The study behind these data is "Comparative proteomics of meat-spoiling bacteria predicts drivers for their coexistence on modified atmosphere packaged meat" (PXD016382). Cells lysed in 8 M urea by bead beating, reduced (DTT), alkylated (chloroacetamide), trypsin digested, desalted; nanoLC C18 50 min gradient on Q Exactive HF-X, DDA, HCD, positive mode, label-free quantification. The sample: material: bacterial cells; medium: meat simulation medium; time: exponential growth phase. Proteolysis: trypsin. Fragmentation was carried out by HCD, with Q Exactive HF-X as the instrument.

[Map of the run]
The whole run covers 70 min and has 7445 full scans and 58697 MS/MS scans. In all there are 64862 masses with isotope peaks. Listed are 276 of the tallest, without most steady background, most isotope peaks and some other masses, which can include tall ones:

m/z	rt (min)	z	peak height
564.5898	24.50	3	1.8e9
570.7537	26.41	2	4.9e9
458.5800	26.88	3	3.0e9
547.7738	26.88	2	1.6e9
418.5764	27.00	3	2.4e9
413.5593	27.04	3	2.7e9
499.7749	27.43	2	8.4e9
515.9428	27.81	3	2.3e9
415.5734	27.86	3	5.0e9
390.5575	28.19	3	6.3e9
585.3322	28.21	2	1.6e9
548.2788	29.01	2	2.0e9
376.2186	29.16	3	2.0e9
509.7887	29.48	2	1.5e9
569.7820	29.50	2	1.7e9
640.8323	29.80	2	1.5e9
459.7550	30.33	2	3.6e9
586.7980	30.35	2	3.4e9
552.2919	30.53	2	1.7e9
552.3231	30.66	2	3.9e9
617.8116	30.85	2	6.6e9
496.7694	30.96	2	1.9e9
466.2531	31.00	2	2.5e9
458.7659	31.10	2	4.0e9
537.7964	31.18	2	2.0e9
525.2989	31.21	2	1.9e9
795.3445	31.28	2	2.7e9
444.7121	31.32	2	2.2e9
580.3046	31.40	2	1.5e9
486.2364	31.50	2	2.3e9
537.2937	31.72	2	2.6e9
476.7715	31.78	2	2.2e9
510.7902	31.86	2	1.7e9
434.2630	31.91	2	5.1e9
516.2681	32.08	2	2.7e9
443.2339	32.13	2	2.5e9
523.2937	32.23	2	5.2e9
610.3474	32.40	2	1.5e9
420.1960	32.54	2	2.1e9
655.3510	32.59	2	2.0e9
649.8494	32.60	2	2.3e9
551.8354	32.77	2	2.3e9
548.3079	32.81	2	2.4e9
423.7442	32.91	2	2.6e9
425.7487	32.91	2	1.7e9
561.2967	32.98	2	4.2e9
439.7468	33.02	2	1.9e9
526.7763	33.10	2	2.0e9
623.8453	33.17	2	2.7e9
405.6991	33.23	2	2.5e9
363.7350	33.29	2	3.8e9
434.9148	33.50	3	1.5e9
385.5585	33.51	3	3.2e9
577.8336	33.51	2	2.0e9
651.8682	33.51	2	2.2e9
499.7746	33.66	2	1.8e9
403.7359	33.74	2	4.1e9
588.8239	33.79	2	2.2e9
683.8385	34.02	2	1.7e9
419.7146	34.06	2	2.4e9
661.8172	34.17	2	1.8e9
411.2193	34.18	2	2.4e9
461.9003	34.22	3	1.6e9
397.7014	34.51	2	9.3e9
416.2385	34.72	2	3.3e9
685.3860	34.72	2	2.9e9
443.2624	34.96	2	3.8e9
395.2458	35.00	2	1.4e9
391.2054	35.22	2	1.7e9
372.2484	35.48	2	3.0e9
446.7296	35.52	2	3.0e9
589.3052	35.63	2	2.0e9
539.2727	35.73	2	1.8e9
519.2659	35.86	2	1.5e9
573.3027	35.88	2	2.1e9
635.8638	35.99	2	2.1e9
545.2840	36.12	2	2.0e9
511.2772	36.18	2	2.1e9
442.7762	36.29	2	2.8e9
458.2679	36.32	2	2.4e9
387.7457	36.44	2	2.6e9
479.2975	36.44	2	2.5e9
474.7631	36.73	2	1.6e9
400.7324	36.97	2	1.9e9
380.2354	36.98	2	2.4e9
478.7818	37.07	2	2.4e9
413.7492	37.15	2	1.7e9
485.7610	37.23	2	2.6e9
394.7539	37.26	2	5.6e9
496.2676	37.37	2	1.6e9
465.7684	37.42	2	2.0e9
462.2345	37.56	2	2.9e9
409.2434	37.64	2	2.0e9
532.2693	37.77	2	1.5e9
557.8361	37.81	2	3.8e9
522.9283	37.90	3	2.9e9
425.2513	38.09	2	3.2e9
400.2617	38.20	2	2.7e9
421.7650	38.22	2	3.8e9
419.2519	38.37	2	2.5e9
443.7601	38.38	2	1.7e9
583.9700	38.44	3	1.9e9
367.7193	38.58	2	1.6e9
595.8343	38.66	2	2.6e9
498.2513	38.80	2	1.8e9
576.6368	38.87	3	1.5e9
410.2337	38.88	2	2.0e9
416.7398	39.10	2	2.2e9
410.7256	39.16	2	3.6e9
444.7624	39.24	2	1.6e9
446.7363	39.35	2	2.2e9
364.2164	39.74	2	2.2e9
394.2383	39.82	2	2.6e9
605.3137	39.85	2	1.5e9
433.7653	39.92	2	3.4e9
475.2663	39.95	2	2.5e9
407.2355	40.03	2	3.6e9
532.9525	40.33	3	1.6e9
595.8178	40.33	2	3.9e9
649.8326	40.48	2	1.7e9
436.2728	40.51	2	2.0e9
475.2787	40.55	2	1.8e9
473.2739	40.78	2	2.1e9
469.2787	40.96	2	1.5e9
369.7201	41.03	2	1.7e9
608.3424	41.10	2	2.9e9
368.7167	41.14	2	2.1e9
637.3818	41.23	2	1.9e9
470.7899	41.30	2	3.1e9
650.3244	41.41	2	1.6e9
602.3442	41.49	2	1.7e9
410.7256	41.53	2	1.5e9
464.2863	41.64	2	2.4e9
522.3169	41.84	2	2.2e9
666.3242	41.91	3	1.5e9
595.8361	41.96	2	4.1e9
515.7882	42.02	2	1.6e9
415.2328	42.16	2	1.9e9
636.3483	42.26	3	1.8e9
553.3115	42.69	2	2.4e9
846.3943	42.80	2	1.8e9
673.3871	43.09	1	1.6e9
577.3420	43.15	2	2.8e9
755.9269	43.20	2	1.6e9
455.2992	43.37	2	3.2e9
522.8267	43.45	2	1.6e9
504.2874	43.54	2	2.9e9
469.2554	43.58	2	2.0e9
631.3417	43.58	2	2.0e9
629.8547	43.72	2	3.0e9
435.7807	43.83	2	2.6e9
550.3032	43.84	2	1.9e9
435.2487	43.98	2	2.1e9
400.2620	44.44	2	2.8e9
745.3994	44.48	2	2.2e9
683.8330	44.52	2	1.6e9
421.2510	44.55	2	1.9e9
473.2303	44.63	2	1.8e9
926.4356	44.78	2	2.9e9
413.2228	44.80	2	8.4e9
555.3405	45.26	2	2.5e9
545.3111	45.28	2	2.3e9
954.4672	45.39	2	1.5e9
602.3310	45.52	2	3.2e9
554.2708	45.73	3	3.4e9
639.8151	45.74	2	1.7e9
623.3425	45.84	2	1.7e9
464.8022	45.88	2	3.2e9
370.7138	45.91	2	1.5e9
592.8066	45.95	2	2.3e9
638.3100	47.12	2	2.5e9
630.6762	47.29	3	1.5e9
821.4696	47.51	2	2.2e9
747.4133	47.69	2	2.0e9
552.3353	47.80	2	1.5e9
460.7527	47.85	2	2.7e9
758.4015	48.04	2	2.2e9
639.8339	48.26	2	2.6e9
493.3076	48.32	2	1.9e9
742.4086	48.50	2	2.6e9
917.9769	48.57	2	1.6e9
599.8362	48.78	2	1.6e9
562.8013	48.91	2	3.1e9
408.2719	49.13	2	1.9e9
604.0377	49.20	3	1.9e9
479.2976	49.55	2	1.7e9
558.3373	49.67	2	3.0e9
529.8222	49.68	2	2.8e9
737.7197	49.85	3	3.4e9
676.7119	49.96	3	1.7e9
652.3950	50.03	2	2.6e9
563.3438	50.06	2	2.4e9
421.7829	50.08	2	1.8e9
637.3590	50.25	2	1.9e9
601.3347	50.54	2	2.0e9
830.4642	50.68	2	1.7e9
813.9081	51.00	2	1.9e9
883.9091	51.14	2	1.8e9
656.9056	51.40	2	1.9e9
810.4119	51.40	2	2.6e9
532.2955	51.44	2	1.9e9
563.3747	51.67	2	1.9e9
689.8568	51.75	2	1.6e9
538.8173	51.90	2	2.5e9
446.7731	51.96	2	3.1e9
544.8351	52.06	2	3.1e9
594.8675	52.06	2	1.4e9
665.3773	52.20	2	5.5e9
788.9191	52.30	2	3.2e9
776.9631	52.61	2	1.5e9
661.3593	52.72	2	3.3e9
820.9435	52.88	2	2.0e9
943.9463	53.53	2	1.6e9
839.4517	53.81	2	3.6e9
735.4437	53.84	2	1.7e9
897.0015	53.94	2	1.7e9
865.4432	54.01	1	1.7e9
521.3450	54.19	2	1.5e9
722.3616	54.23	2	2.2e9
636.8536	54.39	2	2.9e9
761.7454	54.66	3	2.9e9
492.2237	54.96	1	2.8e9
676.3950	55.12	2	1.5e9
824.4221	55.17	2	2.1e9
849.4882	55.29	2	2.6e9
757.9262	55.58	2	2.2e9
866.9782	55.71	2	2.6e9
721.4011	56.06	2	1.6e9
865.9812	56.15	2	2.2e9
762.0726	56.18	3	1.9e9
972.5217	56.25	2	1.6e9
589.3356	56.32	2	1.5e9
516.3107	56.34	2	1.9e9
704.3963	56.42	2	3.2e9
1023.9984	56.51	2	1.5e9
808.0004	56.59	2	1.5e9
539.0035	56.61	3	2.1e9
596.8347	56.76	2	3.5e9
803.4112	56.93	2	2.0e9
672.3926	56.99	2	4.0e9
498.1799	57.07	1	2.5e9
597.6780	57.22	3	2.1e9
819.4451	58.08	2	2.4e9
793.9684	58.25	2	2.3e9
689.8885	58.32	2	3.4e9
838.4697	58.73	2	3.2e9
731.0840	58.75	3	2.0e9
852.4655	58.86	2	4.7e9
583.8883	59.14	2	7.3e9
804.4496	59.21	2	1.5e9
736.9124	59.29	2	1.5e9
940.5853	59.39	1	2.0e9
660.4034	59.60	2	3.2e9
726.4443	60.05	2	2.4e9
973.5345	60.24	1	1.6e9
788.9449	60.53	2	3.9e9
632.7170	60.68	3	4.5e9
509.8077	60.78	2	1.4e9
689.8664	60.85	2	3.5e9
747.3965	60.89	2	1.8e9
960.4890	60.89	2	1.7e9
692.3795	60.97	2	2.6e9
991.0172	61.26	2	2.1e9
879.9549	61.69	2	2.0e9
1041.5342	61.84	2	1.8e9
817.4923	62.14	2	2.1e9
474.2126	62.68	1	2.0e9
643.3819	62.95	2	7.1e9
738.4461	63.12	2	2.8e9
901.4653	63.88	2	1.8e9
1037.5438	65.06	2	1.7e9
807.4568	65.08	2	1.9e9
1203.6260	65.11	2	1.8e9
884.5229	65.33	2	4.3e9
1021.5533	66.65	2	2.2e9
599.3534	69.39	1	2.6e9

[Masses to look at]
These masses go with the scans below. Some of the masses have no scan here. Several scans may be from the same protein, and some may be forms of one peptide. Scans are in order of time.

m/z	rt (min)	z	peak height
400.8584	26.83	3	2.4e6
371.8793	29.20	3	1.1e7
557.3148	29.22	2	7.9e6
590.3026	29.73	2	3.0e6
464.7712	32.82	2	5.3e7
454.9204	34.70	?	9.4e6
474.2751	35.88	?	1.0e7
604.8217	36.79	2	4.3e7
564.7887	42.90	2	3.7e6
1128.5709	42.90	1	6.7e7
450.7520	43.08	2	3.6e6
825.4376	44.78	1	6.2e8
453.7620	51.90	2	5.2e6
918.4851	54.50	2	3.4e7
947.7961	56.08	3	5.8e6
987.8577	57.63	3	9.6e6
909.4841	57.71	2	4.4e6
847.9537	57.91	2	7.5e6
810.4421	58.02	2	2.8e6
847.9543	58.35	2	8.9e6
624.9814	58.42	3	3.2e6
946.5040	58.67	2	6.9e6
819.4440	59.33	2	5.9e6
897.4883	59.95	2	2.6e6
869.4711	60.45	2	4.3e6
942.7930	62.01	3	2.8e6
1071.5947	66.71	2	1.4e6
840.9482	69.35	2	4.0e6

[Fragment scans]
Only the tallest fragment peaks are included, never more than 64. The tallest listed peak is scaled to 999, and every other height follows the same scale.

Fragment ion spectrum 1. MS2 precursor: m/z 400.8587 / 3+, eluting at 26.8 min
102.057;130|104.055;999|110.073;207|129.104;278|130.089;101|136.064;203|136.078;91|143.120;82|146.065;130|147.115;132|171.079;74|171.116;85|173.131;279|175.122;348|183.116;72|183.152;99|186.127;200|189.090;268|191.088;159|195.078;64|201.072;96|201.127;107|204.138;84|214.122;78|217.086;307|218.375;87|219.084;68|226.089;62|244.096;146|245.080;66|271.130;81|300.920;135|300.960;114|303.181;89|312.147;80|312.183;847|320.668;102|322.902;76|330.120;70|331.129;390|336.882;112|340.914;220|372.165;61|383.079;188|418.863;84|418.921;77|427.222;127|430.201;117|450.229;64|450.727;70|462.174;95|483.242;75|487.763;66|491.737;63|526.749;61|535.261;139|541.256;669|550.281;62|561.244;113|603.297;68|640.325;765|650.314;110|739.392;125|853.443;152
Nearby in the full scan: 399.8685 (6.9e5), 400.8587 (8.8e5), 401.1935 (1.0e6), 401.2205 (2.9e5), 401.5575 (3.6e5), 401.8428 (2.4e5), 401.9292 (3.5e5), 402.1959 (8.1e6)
Peak annotations: 175.122 is y1, 312.183 is y2, 541.256 is y4, 271.130 is y4 2+, 640.325 is y5, 320.668 is y5 2+, 739.392 is y6, 853.443 is y7, 427.222 is y7 2+, 491.737 is y8 2+, 535.261 is y9 2+, 219.084 is b2, 462.174 is b4, 561.244 is b5, 312.147 is y5-NH3 2+, 483.242 is y8-NH3 2+, 526.749 is y9-NH3 2+, 201.072 is b2-H2O, 330.120 is b3-H2O, 191.088 is a2, 186.127 is NV-CO internal, 189.090 is SE-CO internal, 214.122 is NV internal, 217.086 is SE internal, 244.096 is EN internal, 331.129 is SEN internal, 430.201 is SENV internal, 102.057 is imm(E), 104.055 is imm(M), 110.073 is imm(H)
Sequence: MSENVVNDHR
Conf.: 99%
From: Anthranilate synthase component 1 (trpE, A0A1D2L6I9)

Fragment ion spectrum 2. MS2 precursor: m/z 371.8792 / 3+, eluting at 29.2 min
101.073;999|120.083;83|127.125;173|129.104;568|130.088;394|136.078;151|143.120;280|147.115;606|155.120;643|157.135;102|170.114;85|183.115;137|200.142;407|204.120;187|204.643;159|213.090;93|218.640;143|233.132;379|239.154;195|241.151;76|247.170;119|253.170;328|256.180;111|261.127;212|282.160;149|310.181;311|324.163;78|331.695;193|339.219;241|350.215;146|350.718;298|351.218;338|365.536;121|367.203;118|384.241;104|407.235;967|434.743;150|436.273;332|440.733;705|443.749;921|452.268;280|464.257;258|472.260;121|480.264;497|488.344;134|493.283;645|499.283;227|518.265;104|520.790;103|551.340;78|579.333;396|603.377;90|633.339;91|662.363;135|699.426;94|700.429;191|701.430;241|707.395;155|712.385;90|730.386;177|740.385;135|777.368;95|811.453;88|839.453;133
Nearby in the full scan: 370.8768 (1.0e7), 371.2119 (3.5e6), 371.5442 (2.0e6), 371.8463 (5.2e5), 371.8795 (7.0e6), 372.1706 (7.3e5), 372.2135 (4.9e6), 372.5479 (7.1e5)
Peak annotations: 147.115 is y1, 310.181 is y2, 407.235 is y3, 204.120 is y3 2+, 633.339 is y5, 730.386 is y6, 443.749 is y7 2+, 493.283 is y8 2+, 384.241 is b3, 241.151 is b4 2+, 707.395 is b6, 129.104 is y1-H2O, 130.088 is y1-NH3, 518.265 is y4-H2O, 434.743 is y7-H2O 2+, 101.073 is a1, 200.142 is a2, 233.132 is PY-CO internal, 256.180 is VR internal, 261.127 is PY internal, 324.163 is PPE internal, 351.218 is RPP internal, 480.264 is RPPE internal, 136.078 is imm(Y)
Sequence: [Carbamidomethyl]-AVRPPEPYK
Conf.: 90%
From: Large ribosomal subunit protein uL6 (rplF, A0A1D2LJB4)

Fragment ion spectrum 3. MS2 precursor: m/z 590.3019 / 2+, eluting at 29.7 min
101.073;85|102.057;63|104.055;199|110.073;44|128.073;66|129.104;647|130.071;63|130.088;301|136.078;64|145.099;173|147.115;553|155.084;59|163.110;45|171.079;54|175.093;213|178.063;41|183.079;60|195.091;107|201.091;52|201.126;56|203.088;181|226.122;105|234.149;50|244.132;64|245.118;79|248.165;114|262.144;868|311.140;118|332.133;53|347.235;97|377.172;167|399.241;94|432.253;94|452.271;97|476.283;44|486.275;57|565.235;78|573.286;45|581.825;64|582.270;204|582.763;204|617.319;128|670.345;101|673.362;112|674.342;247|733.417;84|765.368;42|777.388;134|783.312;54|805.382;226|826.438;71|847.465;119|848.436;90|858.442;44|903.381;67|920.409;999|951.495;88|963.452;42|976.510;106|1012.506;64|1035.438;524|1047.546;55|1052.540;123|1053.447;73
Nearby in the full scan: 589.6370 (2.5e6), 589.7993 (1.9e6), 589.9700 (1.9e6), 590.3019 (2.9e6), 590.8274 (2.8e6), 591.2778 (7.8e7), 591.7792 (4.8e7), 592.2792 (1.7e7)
Peak annotations: 147.115 is y1, 248.165 is y2, 347.235 is y3, 476.283 is y4, 733.417 is y7, 847.465 is y8, 976.510 is y9, 1047.546 is y10, 203.088 is b2, 332.133 is b3, 129.104 is y1-H2O, 130.088 is y1-NH3, 175.093 is a2, 102.057 is imm(E), 104.055 is imm(M)
Sequence: MAENGTVEVTK as its M+1 isotope
Conf.: 99%
From: Anthranilate synthase component 1 (trpE, A0A1D2L6I9)

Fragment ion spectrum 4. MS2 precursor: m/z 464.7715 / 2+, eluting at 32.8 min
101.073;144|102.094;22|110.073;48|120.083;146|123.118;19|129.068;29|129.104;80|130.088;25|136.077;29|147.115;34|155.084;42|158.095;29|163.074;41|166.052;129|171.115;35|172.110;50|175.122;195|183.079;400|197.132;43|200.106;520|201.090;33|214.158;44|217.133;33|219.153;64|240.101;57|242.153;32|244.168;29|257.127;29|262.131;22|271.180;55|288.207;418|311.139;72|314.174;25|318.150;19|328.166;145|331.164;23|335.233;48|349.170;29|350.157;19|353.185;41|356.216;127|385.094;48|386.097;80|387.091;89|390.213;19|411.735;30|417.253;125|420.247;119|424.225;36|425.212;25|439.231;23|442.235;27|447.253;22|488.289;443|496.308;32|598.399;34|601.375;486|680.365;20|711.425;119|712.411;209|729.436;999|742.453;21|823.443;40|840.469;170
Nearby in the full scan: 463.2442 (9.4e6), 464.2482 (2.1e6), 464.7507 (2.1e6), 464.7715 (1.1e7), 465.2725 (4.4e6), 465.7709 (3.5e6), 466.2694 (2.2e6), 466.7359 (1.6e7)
Peak annotations: 175.122 is y1, 288.207 is y2, 417.253 is y3, 488.289 is y4, 601.375 is y5, 729.436 is y6, 200.106 is b2, 328.166 is b3, 158.095 is y1-NH3, 271.180 is y2-NH3, 711.425 is y6-H2O, 712.411 is y6-NH3, 356.216 is y6-H2O 2+, 840.469 is y7-NH3, 420.247 is y7-H2O 2+, 183.079 is b2-NH3, 311.139 is b3-NH3, 424.225 is b4-NH3, 172.110 is a2, 201.090 is AE internal, 214.158 is QL-CO internal, 242.153 is QL internal, 257.127 is QQ internal, 314.174 is LAE internal, 442.235 is QLAE internal, 101.073 is imm(Q)
Sequence: AQQLAEIR
Conf.: 99%
From: Peptide chain release factor 2 (prfB, A0A291BYI4)

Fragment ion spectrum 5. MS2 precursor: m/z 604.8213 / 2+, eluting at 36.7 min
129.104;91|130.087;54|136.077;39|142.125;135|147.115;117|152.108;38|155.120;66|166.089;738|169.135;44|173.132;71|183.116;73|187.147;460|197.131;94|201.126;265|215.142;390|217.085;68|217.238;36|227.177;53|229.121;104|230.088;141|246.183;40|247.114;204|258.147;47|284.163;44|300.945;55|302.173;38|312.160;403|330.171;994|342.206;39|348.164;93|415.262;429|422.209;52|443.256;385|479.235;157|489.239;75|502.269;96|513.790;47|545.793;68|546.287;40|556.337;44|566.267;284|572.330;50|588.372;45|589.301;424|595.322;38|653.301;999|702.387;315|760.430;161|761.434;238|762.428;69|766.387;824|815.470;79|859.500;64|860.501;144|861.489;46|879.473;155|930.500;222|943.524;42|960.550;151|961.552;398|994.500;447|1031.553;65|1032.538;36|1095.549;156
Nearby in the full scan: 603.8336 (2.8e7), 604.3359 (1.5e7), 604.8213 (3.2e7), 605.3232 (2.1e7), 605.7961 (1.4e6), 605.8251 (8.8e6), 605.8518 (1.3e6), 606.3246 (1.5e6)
Peak annotations: 147.115 is y1, 422.209 is y4, 479.235 is y5, 566.267 is y6, 653.301 is y7, 766.387 is y8, 879.473 is y9, 994.500 is y10, 1095.549 is y11, 215.142 is b2, 330.171 is b3, 443.256 is b4, 556.337 is b5, 129.104 is y1-H2O, 130.087 is y1-NH3, 201.126 is y2-NH3, 348.164 is y3-NH3, 502.269 is y6-CH4SO, 589.301 is y7-CH4SO, 702.387 is y8-CH4SO, 815.470 is y9-CH4SO, 930.500 is y10-CH4SO, 489.239 is y10-NH3 2+, 1031.553 is y11-CH4SO, 197.131 is b2-H2O, 312.160 is b3-H2O, 187.147 is a2, 302.173 is a3, 415.262 is a4, 217.085 is TD internal, 227.177 is II internal, 229.121 is DI internal, 342.206 is DII internal
Sequence: ITDIISSGGM[Oxidation]AK
Conf.: 55%
Lower-ranked matches: ITDIISSGGMSK, 40%
From: Uncharacterized protein (CNY62_05930, A0A1D2KFJ4), if the peptide is right

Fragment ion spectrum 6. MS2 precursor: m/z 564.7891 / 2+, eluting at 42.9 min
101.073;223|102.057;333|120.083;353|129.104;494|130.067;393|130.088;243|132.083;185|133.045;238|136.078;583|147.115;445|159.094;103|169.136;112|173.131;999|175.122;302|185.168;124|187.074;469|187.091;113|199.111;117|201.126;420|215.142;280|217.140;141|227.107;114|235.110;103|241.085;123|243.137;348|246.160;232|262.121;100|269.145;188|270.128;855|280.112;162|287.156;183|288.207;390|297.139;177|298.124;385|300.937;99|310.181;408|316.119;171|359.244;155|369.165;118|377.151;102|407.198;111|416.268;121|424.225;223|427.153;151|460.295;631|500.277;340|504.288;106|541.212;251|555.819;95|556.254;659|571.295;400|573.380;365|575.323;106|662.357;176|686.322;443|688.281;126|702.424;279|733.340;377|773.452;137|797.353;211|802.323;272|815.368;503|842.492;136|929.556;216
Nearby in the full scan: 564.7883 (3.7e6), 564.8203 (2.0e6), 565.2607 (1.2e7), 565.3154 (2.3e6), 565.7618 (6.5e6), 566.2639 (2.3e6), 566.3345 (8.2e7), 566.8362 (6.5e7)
Peak annotations: 175.122 is y1, 246.160 is y2, 359.244 is y3, 460.295 is y4, 573.380 is y5, 702.424 is y6, 241.085 is b2, 427.153 is b4, 101.073 is imm(Q), 102.057 is imm(E)
Sequence: [Gln->pyro-Glu]-QEGEEITIAR
Conf.: 90%
From: Large ribosomal subunit protein uL6 (rplF, A0A1D2LJB4)

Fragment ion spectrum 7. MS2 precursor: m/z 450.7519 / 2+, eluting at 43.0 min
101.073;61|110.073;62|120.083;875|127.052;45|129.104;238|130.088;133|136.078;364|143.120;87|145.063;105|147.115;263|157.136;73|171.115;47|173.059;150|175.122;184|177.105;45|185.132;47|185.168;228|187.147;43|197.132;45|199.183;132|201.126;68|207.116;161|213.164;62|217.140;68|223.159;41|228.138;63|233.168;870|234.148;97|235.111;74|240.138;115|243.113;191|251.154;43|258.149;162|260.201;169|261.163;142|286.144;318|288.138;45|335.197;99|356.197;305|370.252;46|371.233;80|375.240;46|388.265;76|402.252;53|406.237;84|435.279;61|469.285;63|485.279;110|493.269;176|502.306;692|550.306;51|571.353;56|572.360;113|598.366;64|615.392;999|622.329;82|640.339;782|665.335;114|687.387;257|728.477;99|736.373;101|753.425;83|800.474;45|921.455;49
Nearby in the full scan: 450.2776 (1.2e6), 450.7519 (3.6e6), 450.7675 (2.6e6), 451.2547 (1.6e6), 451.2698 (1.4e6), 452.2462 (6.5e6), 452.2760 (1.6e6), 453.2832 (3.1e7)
Peak annotations: 147.115 is y1, 234.148 is y2, 335.197 is y3, 406.237 is y4, 493.269 is y5, 640.339 is y6, 753.425 is y7, 261.163 is b2, 129.104 is y1-H2O, 130.088 is y1-NH3, 622.329 is y6-H2O, 736.373 is b7-H2O, 233.168 is a2, 120.083 is imm(F)
Sequence: FIFSATSK
Conf.: 99%
From: TetR/AcrR family transcriptional regulator (CNY62_00560, A0A1D2LYN6)
Apparently also in the isolation window: VLDGLVAGR, 2+, precursor 450.28. Ions: 175.122 is y1, 213.164 is b2, 402.252 is y4, 572.360 is y6, 687.387 is y7, 800.474 is y8

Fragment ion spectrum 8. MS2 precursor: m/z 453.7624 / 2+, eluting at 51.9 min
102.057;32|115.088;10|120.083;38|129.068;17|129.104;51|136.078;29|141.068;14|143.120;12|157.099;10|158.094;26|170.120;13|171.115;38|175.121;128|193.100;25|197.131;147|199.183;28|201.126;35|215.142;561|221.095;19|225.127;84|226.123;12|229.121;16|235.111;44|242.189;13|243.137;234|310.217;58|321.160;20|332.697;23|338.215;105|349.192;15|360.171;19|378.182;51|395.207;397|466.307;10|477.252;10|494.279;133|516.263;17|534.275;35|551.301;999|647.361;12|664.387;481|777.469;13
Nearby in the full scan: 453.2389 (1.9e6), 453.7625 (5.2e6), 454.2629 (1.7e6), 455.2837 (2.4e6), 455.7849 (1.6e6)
Peak annotations: 175.121 is y1, 395.207 is y3, 494.279 is y4, 551.301 is y5, 664.387 is y6, 332.697 is y6 2+, 777.469 is y7, 243.137 is b2, 158.094 is y1-NH3, 321.160 is y2-NH3, 378.182 is y3-NH3, 477.252 is y4-NH3, 534.275 is y5-NH3, 647.361 is y6-NH3, 225.127 is b2-H2O, 338.215 is b3-H2O, 102.057 is a1, 215.142 is a2, 129.104 is GV-CO internal, 143.120 is IG-CO internal, 157.099 is GV internal, 171.115 is IG internal, 193.100 is GY-CO internal, 221.095 is GY internal, 136.078 is imm(Y)
Sequence: ELIGVGYR
Conf.: 99%
From: Large ribosomal subunit protein uL6 (rplF, A0A1D2LJB4)

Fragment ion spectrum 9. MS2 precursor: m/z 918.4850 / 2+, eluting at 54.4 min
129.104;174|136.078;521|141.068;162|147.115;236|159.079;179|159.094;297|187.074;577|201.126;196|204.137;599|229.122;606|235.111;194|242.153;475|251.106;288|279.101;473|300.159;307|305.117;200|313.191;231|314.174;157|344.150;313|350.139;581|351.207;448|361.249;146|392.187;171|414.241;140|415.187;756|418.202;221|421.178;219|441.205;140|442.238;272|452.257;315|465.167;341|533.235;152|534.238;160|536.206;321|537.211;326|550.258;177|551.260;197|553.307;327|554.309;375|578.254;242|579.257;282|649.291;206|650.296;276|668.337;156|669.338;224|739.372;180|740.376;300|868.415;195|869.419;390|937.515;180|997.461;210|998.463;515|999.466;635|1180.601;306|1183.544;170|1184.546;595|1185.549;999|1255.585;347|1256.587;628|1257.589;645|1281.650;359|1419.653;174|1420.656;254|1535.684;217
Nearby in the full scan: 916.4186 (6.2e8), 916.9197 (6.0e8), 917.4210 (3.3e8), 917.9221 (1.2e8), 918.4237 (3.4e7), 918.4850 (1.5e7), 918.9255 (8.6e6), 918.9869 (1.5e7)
Peak annotations: 147.115 is y1, 361.249 is y3, 937.515 is y8, 1180.601 is y10, 1281.650 is y11, 242.153 is b3, 313.191 is b4, 442.238 is b5, 129.104 is y1-H2O, 414.241 is a5
Sequence: GALAELTN[Deamidated]QFDSNLTIK
Conf.: 70%
Lower-ranked matches: GALAELTNQ[Deamidated]FDSNLTIK, 15%
From: Large ribosomal subunit protein uL6 (rplF, A0A1D2LJB4)

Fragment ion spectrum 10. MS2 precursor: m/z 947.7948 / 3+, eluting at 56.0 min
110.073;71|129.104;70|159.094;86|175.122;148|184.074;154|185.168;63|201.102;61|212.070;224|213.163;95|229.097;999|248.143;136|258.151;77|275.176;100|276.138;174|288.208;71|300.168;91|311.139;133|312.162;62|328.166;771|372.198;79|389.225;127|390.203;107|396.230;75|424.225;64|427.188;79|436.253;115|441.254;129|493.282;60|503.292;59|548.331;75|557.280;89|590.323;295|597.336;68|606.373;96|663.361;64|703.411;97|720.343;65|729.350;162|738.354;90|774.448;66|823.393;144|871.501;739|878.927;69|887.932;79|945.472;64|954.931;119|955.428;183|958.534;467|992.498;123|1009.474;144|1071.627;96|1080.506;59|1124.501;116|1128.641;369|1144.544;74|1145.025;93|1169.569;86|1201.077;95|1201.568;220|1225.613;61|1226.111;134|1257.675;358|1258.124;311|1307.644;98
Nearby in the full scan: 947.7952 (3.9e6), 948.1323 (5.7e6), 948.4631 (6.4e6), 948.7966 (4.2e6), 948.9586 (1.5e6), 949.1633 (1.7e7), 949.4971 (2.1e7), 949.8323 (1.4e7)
Peak annotations: 175.122 is y1, 288.208 is y2, 548.331 is y4, 663.361 is y5, 823.393 is y6, 1009.474 is y7, 1124.501 is y8, 954.931 is y17 2+, 1201.077 is y21 2+, 229.097 is b2, 328.166 is b3, 441.254 is b4, 945.472 is y7-CH4SO, 212.070 is b2-NH3, 311.139 is b3-NH3, 424.225 is b4-NH3, 201.102 is a2, 300.168 is a3, 493.282 is LELH internal, 110.073 is imm(H), 159.094 is imm(W), 955.428 is y17 2+ 13C
Sequence: NNVLLELHPGAGGTESQDWC[Carbamidomethyl]DM[Oxidation]LLR
Conf.: 90%
From: Peptide chain release factor 2 (prfB, A0A291BYI4)

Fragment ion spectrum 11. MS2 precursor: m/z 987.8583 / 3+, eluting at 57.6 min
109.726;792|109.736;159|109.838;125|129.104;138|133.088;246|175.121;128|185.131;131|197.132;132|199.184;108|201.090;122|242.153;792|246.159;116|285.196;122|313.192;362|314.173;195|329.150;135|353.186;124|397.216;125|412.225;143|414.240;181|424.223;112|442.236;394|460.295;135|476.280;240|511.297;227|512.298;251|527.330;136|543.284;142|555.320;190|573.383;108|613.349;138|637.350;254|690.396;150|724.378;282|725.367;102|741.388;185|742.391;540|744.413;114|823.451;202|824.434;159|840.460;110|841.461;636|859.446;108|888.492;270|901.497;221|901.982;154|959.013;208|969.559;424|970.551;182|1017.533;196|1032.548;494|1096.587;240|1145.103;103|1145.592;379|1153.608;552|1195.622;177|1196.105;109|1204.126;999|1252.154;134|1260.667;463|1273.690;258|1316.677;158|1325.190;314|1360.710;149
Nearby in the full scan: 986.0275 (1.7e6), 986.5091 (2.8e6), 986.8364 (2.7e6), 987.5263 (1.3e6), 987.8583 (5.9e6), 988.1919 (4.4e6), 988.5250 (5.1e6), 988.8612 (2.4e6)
Compared with scan 6, this peptide measures about 1832.99 Da heavier. Recurring here: that scan's y1, y2, y4 and y5.
Peak annotations: 175.121 is y1, 246.159 is y2, 460.295 is y4, 573.383 is y5, 888.492 is y8, 1017.533 is y9, 1145.592 is y10, 1273.690 is y11, 637.350 is y11 2+, 744.413 is y13 2+, 901.497 is y16 2+, 959.013 is y17 2+, 1032.548 is y18 2+, 1096.587 is y19 2+, 1153.608 is y20 2+, 1204.126 is y21 2+, 1260.667 is y22 2+, 1325.190 is y23 2+, 1360.710 is y24 2+, 242.153 is b3, 313.192 is b4, 442.236 is b5, 555.320 is b6, 1195.622 is y21-NH3 2+, 1252.154 is y22-NH3 2+, 1316.677 is y23-NH3 2+, 424.223 is b5-H2O, 285.196 is a4, 414.240 is a5, 527.330 is a6, 185.131 is AL internal, 201.090 is AE internal, 314.173 is LAE internal
Sequence: GALAELTNQFDSNLTIKQEGEEITIAR
Conf.: 99%
From: Large ribosomal subunit protein uL6 (rplF, A0A1D2LJB4)

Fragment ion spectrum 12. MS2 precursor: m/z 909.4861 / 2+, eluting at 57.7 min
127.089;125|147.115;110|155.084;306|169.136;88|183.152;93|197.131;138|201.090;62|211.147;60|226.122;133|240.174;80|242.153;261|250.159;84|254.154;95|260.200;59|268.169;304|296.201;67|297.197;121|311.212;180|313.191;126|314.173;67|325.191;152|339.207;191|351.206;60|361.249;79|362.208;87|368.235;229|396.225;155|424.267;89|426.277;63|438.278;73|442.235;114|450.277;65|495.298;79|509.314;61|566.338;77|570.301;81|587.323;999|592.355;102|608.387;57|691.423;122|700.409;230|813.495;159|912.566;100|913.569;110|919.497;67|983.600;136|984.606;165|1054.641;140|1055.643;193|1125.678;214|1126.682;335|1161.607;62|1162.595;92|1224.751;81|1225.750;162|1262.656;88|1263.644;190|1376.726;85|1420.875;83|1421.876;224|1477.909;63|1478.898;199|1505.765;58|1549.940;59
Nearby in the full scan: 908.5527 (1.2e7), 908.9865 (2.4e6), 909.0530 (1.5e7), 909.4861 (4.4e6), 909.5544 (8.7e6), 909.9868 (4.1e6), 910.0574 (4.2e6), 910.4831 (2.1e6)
Peak annotations: 147.115 is y1, 260.200 is y2, 361.249 is y3, 1162.595 is y10, 1263.644 is y11, 1376.726 is y12, 1505.765 is y13, 242.153 is b3, 313.191 is b4, 442.235 is b5, 919.497 is y8-H2O
Sequence: GALAELTN[Ammonia-loss]QFDSNLTIK
Conf.: 20%
Lower-ranked matches: GALAELTNQFDSN[Ammonia-loss]LTIK, 10%; GALAELTNQ[Ammonia-loss]FDSNLTIK, 10%
From: Large ribosomal subunit protein uL6 (rplF, A0A1D2LJB4), if the peptide is right

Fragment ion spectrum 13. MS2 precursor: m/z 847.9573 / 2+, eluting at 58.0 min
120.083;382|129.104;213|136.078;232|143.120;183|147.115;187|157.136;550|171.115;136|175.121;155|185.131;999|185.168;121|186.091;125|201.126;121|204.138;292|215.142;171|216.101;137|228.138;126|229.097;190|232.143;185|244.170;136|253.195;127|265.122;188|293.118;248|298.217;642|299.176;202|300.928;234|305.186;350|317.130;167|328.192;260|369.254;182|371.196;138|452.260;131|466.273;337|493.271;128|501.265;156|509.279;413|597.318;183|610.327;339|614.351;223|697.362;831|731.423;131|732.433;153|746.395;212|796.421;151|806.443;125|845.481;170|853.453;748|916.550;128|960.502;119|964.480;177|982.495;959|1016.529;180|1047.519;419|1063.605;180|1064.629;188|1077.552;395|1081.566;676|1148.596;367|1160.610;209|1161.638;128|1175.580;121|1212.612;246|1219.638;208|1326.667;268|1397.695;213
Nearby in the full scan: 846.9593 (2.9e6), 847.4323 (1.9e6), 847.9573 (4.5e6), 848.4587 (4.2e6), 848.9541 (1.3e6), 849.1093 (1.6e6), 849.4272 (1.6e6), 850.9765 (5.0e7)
Peak annotations: no assignments
Sequence: unassigned

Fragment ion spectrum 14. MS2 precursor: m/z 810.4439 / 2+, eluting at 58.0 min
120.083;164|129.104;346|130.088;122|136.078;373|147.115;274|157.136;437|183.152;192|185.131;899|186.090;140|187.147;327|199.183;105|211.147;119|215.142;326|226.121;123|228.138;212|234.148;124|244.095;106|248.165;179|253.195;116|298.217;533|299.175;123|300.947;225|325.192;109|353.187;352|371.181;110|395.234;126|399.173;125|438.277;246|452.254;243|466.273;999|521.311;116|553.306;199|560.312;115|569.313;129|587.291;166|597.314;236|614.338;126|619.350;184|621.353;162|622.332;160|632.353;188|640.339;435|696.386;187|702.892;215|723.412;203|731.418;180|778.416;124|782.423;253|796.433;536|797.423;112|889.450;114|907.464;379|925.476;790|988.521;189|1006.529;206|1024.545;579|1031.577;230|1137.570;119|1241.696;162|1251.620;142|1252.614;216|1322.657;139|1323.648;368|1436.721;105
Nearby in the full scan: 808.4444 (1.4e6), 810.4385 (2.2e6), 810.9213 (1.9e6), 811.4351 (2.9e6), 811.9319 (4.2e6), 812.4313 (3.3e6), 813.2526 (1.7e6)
Peak annotations: 147.115 is y1, 248.165 is y2, 395.234 is y3, 452.254 is y4, 553.306 is y5, 640.339 is y6, 796.433 is y8, 907.464 is y9, 1006.529 is y10, 1137.570 is y11, 1251.620 is y12, 1322.657 is y13, 185.131 is b2, 298.217 is b3, 614.338 is b6, 129.104 is y1-H2O, 130.088 is y1-NH3, 622.332 is y6-H2O, 778.416 is y8-H2O, 889.450 is y9-H2O, 988.521 is y10-H2O, 466.273 is b5-NH3, 597.314 is b6-NH3, 696.386 is b7-NH3, 157.136 is a2, 186.090 is AN internal, 299.175 is IAN internal, 399.173 is MVE[Dehydrated]G internal, 120.083 is imm(F), 1252.614 is y12 13C
Sequence: ALIANMVE[Dehydrated]GVSTGFTK
Conf.: 85%
From: Large ribosomal subunit protein uL6 (rplF, A0A1D2LJB4)

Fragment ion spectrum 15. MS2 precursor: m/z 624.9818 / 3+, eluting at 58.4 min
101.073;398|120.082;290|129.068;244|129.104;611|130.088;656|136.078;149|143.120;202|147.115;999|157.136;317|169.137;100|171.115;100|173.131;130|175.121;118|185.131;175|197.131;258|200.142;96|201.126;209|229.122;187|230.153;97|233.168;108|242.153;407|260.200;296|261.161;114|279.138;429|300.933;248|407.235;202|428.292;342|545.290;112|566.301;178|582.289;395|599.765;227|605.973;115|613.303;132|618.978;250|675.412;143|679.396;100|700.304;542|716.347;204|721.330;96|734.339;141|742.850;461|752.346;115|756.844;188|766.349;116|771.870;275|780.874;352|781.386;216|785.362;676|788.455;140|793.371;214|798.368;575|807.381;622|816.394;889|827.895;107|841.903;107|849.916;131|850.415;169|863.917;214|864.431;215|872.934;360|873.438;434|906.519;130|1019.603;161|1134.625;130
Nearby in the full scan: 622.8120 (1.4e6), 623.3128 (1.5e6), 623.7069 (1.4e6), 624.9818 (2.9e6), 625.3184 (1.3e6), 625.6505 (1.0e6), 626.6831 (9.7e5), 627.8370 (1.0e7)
Peak annotations: 147.115 is y1, 260.200 is y2, 675.412 is y6, 780.874 is y13 2+, 816.394 is y14 2+, 872.934 is y15 2+, 605.973 is y16 3+, 129.068 is b2, 242.153 is b3, 129.104 is y1-H2O, 130.088 is y1-NH3, 771.870 is y13-H2O 2+, 807.381 is y14-H2O 2+, 864.431 is y15-NH3 2+, 101.073 is a2, 618.978 is prec-H2O 3+, 120.082 is imm(F), 873.438 is y15 2+ 13C
Sequence: GALAELTNQFDSNLTIK with a calcium ion in place of two protons (+37.947 Da) (unlocalised)
Conf.: 40%
From: Large ribosomal subunit protein uL6 (rplF, A0A1D2LJB4), if the peptide is right

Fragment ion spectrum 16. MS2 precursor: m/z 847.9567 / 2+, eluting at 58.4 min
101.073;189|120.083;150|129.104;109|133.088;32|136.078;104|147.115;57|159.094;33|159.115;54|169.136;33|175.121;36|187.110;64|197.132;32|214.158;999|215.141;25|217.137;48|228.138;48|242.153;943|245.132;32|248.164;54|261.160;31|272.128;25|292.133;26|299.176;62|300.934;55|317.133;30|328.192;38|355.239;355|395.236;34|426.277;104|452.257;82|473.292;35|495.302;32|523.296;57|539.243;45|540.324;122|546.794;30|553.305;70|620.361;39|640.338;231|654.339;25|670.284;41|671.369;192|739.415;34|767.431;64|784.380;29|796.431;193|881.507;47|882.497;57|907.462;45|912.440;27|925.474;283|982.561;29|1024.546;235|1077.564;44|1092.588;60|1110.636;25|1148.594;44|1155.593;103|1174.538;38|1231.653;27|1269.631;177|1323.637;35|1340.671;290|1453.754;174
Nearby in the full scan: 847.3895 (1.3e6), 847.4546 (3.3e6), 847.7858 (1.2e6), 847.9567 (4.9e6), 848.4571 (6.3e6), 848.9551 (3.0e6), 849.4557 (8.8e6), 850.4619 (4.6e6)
Relative to scan 14, this peptide measures about 75.03 Da heavier. The peaks in common include scan 14's y1, y2, y3, y4, y5, y6 and y8.
Peak annotations: 147.115 is y1, 248.164 is y2, 395.236 is y3, 452.257 is y4, 553.305 is y5, 640.338 is y6, 739.415 is y7, 796.431 is y8, 925.474 is y9, 1024.546 is y10, 1155.593 is y11, 1269.631 is y12, 1340.671 is y13, 1453.754 is y14, 242.153 is b2, 355.239 is b3, 426.277 is b4, 540.324 is b5, 671.369 is b6, 129.104 is y1-H2O, 907.462 is y9-H2O, 1323.637 is y13-NH3, 523.296 is b5-NH3, 654.339 is b6-NH3, 101.073 is a1, 214.158 is a2, 159.115 is VS-CO internal, 187.110 is VS internal, 299.176 is IAN internal, 317.133 is ANM internal, 120.083 is imm(F)
Sequence: [Carbamidomethyl]-ALIANMVEGVSTGFTK
Conf.: 70%
From: Large ribosomal subunit protein uL6 (rplF, A0A1D2LJB4), if the peptide is right

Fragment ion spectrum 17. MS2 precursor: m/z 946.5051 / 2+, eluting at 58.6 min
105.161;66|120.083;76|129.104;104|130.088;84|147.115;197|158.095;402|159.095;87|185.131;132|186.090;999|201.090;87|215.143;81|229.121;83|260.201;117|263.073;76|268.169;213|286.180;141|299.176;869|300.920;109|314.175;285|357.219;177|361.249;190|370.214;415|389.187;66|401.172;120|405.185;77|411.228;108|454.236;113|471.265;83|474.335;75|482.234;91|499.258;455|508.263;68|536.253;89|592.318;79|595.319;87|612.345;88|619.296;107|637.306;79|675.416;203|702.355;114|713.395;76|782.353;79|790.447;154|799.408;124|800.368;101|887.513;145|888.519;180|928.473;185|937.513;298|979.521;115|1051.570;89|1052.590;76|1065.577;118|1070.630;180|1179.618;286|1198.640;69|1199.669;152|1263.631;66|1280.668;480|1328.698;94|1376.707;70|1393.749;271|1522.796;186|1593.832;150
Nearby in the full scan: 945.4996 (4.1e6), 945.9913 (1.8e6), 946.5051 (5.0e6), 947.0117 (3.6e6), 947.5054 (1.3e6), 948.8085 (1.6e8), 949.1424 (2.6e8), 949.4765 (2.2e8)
Peak annotations: 147.115 is y1, 260.201 is y2, 361.249 is y3, 474.335 is y4, 675.416 is y6, 790.447 is y7, 937.513 is y8, 1065.577 is y9, 1179.618 is y10, 1280.668 is y11, 1393.749 is y12, 1522.796 is y13, 1593.832 is y14, 186.090 is b2, 299.176 is b3, 370.214 is b4, 499.258 is b5, 612.345 is b6, 713.395 is b7, 129.104 is y1-H2O, 130.088 is y1-NH3, 1263.631 is y11-NH3, 158.095 is a2, 471.265 is a5, 185.131 is AL internal, 201.090 is AE internal, 215.143 is LT internal, 314.175 is LAE internal, 120.083 is imm(F)
Sequence: [Carbamidomethyl]-GALAELTNQFDSNLTIK
Conf.: 70%
From: Large ribosomal subunit protein uL6 (rplF, A0A1D2LJB4), if the peptide is right

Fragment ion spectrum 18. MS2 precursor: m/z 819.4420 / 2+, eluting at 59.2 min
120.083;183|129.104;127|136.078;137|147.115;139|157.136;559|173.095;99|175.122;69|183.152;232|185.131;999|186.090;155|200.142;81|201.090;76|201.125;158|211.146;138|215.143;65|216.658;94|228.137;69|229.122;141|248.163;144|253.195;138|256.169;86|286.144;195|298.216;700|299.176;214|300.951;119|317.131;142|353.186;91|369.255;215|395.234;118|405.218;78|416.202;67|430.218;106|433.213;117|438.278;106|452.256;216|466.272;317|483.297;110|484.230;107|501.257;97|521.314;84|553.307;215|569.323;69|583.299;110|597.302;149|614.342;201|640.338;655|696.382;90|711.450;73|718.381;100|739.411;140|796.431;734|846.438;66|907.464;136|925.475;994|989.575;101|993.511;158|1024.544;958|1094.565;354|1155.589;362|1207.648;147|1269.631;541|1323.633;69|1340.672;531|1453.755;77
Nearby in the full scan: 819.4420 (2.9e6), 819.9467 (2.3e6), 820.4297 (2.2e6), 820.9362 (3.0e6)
Relative to scan 14, this peptide measures about 18.00 Da heavier. Recurring here: scan 14's b6, y1, y2, y3, y4, y5, y6 and y8. Shifted by that mass: that scan's y9 to 925.475, y10 to 1024.544, y11 to 1155.589, y12 to 1269.631, y13 to 1340.672.
Peak annotations: 147.115 is y1, 248.163 is y2, 395.234 is y3, 452.256 is y4, 553.307 is y5, 640.338 is y6, 739.411 is y7, 796.431 is y8, 925.475 is y9, 1024.544 is y10, 1155.589 is y11, 1269.631 is y12, 1340.672 is y13, 1453.755 is y14, 185.131 is b2, 298.216 is b3, 369.255 is b4, 483.297 is b5, 614.342 is b6, 129.104 is y1-H2O, 907.464 is y9-H2O, 1323.633 is y13-NH3, 718.381 is y14-H2O 2+, 466.272 is b5-NH3, 696.382 is b7-NH3, 157.136 is a2, 186.090 is AN internal, 299.176 is IAN internal, 317.131 is ANM internal, 416.202 is ANMV internal, 430.218 is IANM internal, 120.083 is imm(F)
Sequence: ALIANMVEGVSTGFTK
Conf.: 99%
From: Large ribosomal subunit protein uL6 (rplF, A0A1D2LJB4)
Apparently also in the isolation window: DIGFITFQTEDVVR, 2+, precursor 820.43. Ions: 175.122 is y1, 229.122 is b2, 286.144 is b3, 433.213 is b4, 846.438 is y7, 993.511 is y8, 1094.565 is y9, 1207.648 is y10

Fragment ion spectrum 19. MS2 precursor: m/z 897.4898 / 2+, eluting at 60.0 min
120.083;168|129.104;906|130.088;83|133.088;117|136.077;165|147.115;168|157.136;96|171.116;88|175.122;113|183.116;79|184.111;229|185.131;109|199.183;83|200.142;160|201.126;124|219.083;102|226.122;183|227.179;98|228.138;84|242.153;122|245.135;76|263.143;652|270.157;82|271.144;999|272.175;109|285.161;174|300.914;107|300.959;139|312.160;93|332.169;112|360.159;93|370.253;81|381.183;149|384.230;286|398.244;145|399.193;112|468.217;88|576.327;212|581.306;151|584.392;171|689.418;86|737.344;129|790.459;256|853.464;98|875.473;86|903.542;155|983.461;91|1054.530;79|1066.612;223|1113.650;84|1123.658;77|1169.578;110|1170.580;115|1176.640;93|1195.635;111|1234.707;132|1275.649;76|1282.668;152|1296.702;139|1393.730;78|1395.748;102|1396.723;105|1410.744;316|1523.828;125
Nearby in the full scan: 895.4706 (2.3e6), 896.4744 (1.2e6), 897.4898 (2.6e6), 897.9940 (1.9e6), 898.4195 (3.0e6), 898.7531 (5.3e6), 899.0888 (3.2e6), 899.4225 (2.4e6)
Peak annotations: 147.115 is y1, 576.327 is y5, 689.418 is y6, 790.459 is y7, 903.542 is y8, 1066.612 is y9, 1195.635 is y10, 1296.702 is y11, 1410.744 is y12, 1523.828 is y13, 271.144 is b2, 384.230 is b3, 130.088 is y1-NH3, 1393.730 is y12-NH3, 581.306 is b5-H2O, 129.104 is a1, 171.116 is LG internal, 200.142 is NI-CO internal, 228.138 is NI internal, 245.135 is ML internal, 136.077 is imm(Y)
Sequence: [Carbamidomethyl]-VNINTEYITLGQMLK
Conf.: 65%
From: Uncharacterized protein (CNY62_05930, A0A1D2KFJ4), if the peptide is right

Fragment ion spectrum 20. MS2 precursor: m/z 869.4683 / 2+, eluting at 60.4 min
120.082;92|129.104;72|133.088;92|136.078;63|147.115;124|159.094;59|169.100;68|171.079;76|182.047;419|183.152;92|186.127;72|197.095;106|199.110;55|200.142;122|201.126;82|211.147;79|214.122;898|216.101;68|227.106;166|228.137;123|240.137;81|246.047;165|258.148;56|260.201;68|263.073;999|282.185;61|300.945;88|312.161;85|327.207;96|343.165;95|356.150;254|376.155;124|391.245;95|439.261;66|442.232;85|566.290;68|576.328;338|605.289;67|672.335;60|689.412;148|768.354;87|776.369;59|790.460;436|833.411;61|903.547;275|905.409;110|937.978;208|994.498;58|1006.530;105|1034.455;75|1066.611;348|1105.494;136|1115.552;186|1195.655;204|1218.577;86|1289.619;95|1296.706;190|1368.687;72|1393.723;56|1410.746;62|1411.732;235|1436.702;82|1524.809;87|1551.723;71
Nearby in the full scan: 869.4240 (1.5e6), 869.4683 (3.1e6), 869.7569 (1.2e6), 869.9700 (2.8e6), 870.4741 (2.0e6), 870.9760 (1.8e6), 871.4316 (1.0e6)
Peak annotations: 147.115 is y1, 260.201 is y2, 391.245 is y3, 576.328 is y5, 689.412 is y6, 790.460 is y7, 903.547 is y8, 1066.611 is y9, 1195.655 is y10, 1296.706 is y11, 1411.732 is y12, 1524.809 is y13, 214.122 is b2, 327.207 is b3, 442.232 is b4, 672.335 is b6, 129.104 is y1-H2O, 1393.723 is y12-H2O, 197.095 is b2-NH3, 186.127 is a2, 200.142 is NI-CO internal, 228.137 is NI internal, 343.165 is NIN[Deamidated] internal, 136.078 is imm(Y)
Sequence: VNIN[Deamidated]TEYITLGQMLK
Conf.: 99%
From: Uncharacterized protein (CNY62_05930, A0A1D2KFJ4)

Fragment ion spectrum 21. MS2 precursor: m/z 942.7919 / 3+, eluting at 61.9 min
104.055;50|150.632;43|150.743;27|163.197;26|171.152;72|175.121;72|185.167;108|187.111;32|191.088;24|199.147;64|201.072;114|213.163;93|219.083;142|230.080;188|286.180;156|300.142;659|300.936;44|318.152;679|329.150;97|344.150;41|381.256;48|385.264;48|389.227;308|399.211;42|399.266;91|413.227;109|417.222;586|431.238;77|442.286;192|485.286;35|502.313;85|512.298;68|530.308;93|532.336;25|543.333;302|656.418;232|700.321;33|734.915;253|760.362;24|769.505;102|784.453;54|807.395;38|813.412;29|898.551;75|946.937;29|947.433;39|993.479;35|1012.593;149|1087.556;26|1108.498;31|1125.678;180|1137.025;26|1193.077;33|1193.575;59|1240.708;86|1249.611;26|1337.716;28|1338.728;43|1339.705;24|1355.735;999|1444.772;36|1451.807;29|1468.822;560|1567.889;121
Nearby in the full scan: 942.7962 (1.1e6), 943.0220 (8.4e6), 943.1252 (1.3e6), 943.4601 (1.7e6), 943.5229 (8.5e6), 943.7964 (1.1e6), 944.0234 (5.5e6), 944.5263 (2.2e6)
Peak annotations: 175.121 is y1, 532.336 is y4, 807.395 is y6, 993.479 is y7, 1108.498 is y8, 946.937 is y17 2+, 1193.077 is y21 2+, 1249.611 is y22 2+, 230.080 is b2, 329.150 is b3, 104.055 is imm(M), 947.433 is y17 2+ 13C, 1193.575 is y21 2+ 13C
Sequence: NN[Deamidated]VLLELHPGAGGTESQDWC[Carbamidomethyl]DMLLR
Conf.: 55%
Lower-ranked matches: N[Deamidated]NVLLELHPGAGGTESQDWC[Carbamidomethyl]DMLLR, 25%
From: Peptide chain release factor 2 (prfB, A0A291BYI4), if the peptide is right

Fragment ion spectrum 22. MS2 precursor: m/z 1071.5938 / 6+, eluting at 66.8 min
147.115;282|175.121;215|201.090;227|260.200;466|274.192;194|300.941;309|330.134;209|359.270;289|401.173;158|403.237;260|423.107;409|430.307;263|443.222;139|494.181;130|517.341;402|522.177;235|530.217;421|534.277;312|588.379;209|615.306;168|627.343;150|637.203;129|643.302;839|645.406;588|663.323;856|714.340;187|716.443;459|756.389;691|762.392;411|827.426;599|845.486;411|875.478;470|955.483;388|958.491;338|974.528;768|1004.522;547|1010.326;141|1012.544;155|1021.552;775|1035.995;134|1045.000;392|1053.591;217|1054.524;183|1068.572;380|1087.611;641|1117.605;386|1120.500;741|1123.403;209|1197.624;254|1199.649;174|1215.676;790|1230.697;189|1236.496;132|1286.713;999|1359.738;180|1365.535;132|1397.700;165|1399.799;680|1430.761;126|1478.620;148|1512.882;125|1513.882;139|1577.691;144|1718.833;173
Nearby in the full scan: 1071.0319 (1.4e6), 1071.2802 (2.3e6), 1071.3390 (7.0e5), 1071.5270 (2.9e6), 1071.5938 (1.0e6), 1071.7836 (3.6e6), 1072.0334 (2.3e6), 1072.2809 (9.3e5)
Peak annotations: no assignments
Sequence: unidentified

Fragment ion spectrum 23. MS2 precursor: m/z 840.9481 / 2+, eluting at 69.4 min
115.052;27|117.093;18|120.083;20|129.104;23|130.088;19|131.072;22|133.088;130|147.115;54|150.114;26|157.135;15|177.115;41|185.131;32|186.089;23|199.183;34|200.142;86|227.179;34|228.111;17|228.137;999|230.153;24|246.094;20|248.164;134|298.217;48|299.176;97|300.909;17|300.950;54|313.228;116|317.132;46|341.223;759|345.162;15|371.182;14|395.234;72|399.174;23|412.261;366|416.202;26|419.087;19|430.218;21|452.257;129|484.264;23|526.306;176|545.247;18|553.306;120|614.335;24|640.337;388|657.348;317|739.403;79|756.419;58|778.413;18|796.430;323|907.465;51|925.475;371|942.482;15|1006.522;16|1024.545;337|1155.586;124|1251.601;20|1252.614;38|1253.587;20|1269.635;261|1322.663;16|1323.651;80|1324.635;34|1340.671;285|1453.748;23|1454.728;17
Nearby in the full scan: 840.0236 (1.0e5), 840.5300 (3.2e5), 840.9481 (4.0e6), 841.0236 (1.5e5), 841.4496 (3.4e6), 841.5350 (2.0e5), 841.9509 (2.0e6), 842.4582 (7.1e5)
Relative to scan 18, the neutral mass is about 43.01 Da heavier. Shared peaks include that scan's y7, y8, y9, y10, y11, y12, y13 and y14. Moved by the same mass: that scan's b2 to 228.137, b3 to 341.223, b4 to 412.261, b5 to 526.306, b6 to 657.348.
Peak annotations: 147.115 is y1, 248.164 is y2, 395.234 is y3, 452.257 is y4, 553.306 is y5, 640.337 is y6, 739.403 is y7, 796.430 is y8, 925.475 is y9, 1024.545 is y10, 1155.586 is y11, 1269.635 is y12, 1340.671 is y13, 1453.748 is y14, 115.052 is b1, 228.137 is b2, 341.223 is b3, 412.261 is b4, 526.306 is b5, 657.348 is b6, 756.419 is b7, 942.482 is b9, 129.104 is y1-H2O, 130.088 is y1-NH3, 230.153 is y2-H2O, 778.413 is y8-H2O, 907.465 is y9-H2O, 1252.614 is y12-NH3, 1322.663 is y13-H2O, 1323.651 is y13-NH3, 200.142 is a2, 313.228 is a3, 157.135 is IA-CO internal, 185.131 is IA internal, 186.089 is AN internal, 199.183 is LI-CO internal, 227.179 is LI internal, 246.094 is NM internal, 298.217 is LIA internal, 299.176 is IAN internal, 317.132 is ANM internal, 345.162 is NMV internal, 416.202 is ANMV internal, 430.218 is IANM internal, 120.083 is imm(F)
Sequence: [Carbamyl]-ALIANMVEGVSTGFTK
Conf.: 90%
From: Large ribosomal subunit protein uL6 (rplF, A0A1D2LJB4)

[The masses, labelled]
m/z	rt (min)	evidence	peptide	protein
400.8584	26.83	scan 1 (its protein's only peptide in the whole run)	MSENVVNDHR	trpE (rests on one peptide)
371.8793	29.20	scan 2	[Carbamidomethyl]-AVRPPEPYK	rplF
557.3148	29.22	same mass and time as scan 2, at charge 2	[Carbamidomethyl]-AVRPPEPYK	rplF
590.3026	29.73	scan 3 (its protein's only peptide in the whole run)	MAENGTVEVTK as its M+1 isotope	trpE (rests on one peptide)
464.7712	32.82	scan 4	AQQLAEIR	prfB
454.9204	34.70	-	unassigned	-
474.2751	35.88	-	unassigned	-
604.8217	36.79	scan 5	ITDIISSGGM[Oxidation]AK (uncertain)	Uncharacterized protein (A0A1D2KFJ4), if the peptide is right
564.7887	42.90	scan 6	[Gln->pyro-Glu]-QEGEEITIAR	rplF
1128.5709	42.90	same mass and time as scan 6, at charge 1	[Gln->pyro-Glu]-QEGEEITIAR	rplF
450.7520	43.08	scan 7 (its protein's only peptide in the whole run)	FIFSATSK	TetR/AcrR family transcriptional regulator (A0A1D2LYN6) (rests on one peptide)
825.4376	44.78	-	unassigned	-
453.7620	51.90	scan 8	ELIGVGYR	rplF
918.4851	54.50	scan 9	GALAELTN[Deamidated]QFDSNLTIK (site uncertain)	rplF
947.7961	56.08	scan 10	NNVLLELHPGAGGTESQDWC[Carbamidomethyl]DM[Oxidation]LLR	prfB
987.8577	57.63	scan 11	GALAELTNQFDSNLTIKQEGEEITIAR	rplF
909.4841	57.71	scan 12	GALAELTN[Ammonia-loss]QFDSNLTIK (only a guess)	rplF, if the peptide is right
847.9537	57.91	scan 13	unassigned	-
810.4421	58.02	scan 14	ALIANMVE[Dehydrated]GVSTGFTK	rplF
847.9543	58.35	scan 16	[Carbamidomethyl]-ALIANMVEGVSTGFTK (uncertain)	rplF, if the peptide is right
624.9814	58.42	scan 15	GALAELTNQFDSNLTIK with a calcium ion in place of two protons (+37.947 Da) (unlocalised) (only a guess)	rplF, if the peptide is right
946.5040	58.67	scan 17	[Carbamidomethyl]-GALAELTNQFDSNLTIK (uncertain)	rplF, if the peptide is right
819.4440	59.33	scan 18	ALIANMVEGVSTGFTK	rplF
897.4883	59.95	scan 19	[Carbamidomethyl]-VNINTEYITLGQMLK (uncertain)	Uncharacterized protein (A0A1D2KFJ4), if the peptide is right
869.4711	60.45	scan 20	VNIN[Deamidated]TEYITLGQMLK	Uncharacterized protein (A0A1D2KFJ4)
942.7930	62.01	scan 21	NN[Deamidated]VLLELHPGAGGTESQDWC[Carbamidomethyl]DMLLR (uncertain)	prfB, if the peptide is right
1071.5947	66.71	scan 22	unassigned	-
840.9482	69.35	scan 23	[Carbamyl]-ALIANMVEGVSTGFTK	rplF

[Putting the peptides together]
- Scans 1 and 3: 2 peptides of Anthranilate synthase component 1 (trpE, A0A1D2L6I9). These scans cover residues 79-88 and 308-318 of its 449 residues.
- Scans 2, 6, 8, 9, 11, 14, 18 and 23: 6 peptides of Large ribosomal subunit protein uL6 (rplF, A0A1D2LJB4). These scans cover residues 29-55, 71-86, 89-96 and 151-159 of its 179 residues. Scans 12, 15, 16 and 17 may belong here too.
- Scans 4 and 10: 2 peptides of Peptide chain release factor 2 (prfB, A0A291BYI4). These scans cover residues 118-142 and 296-303 of its 360 residues. Scan 21 may belong here too.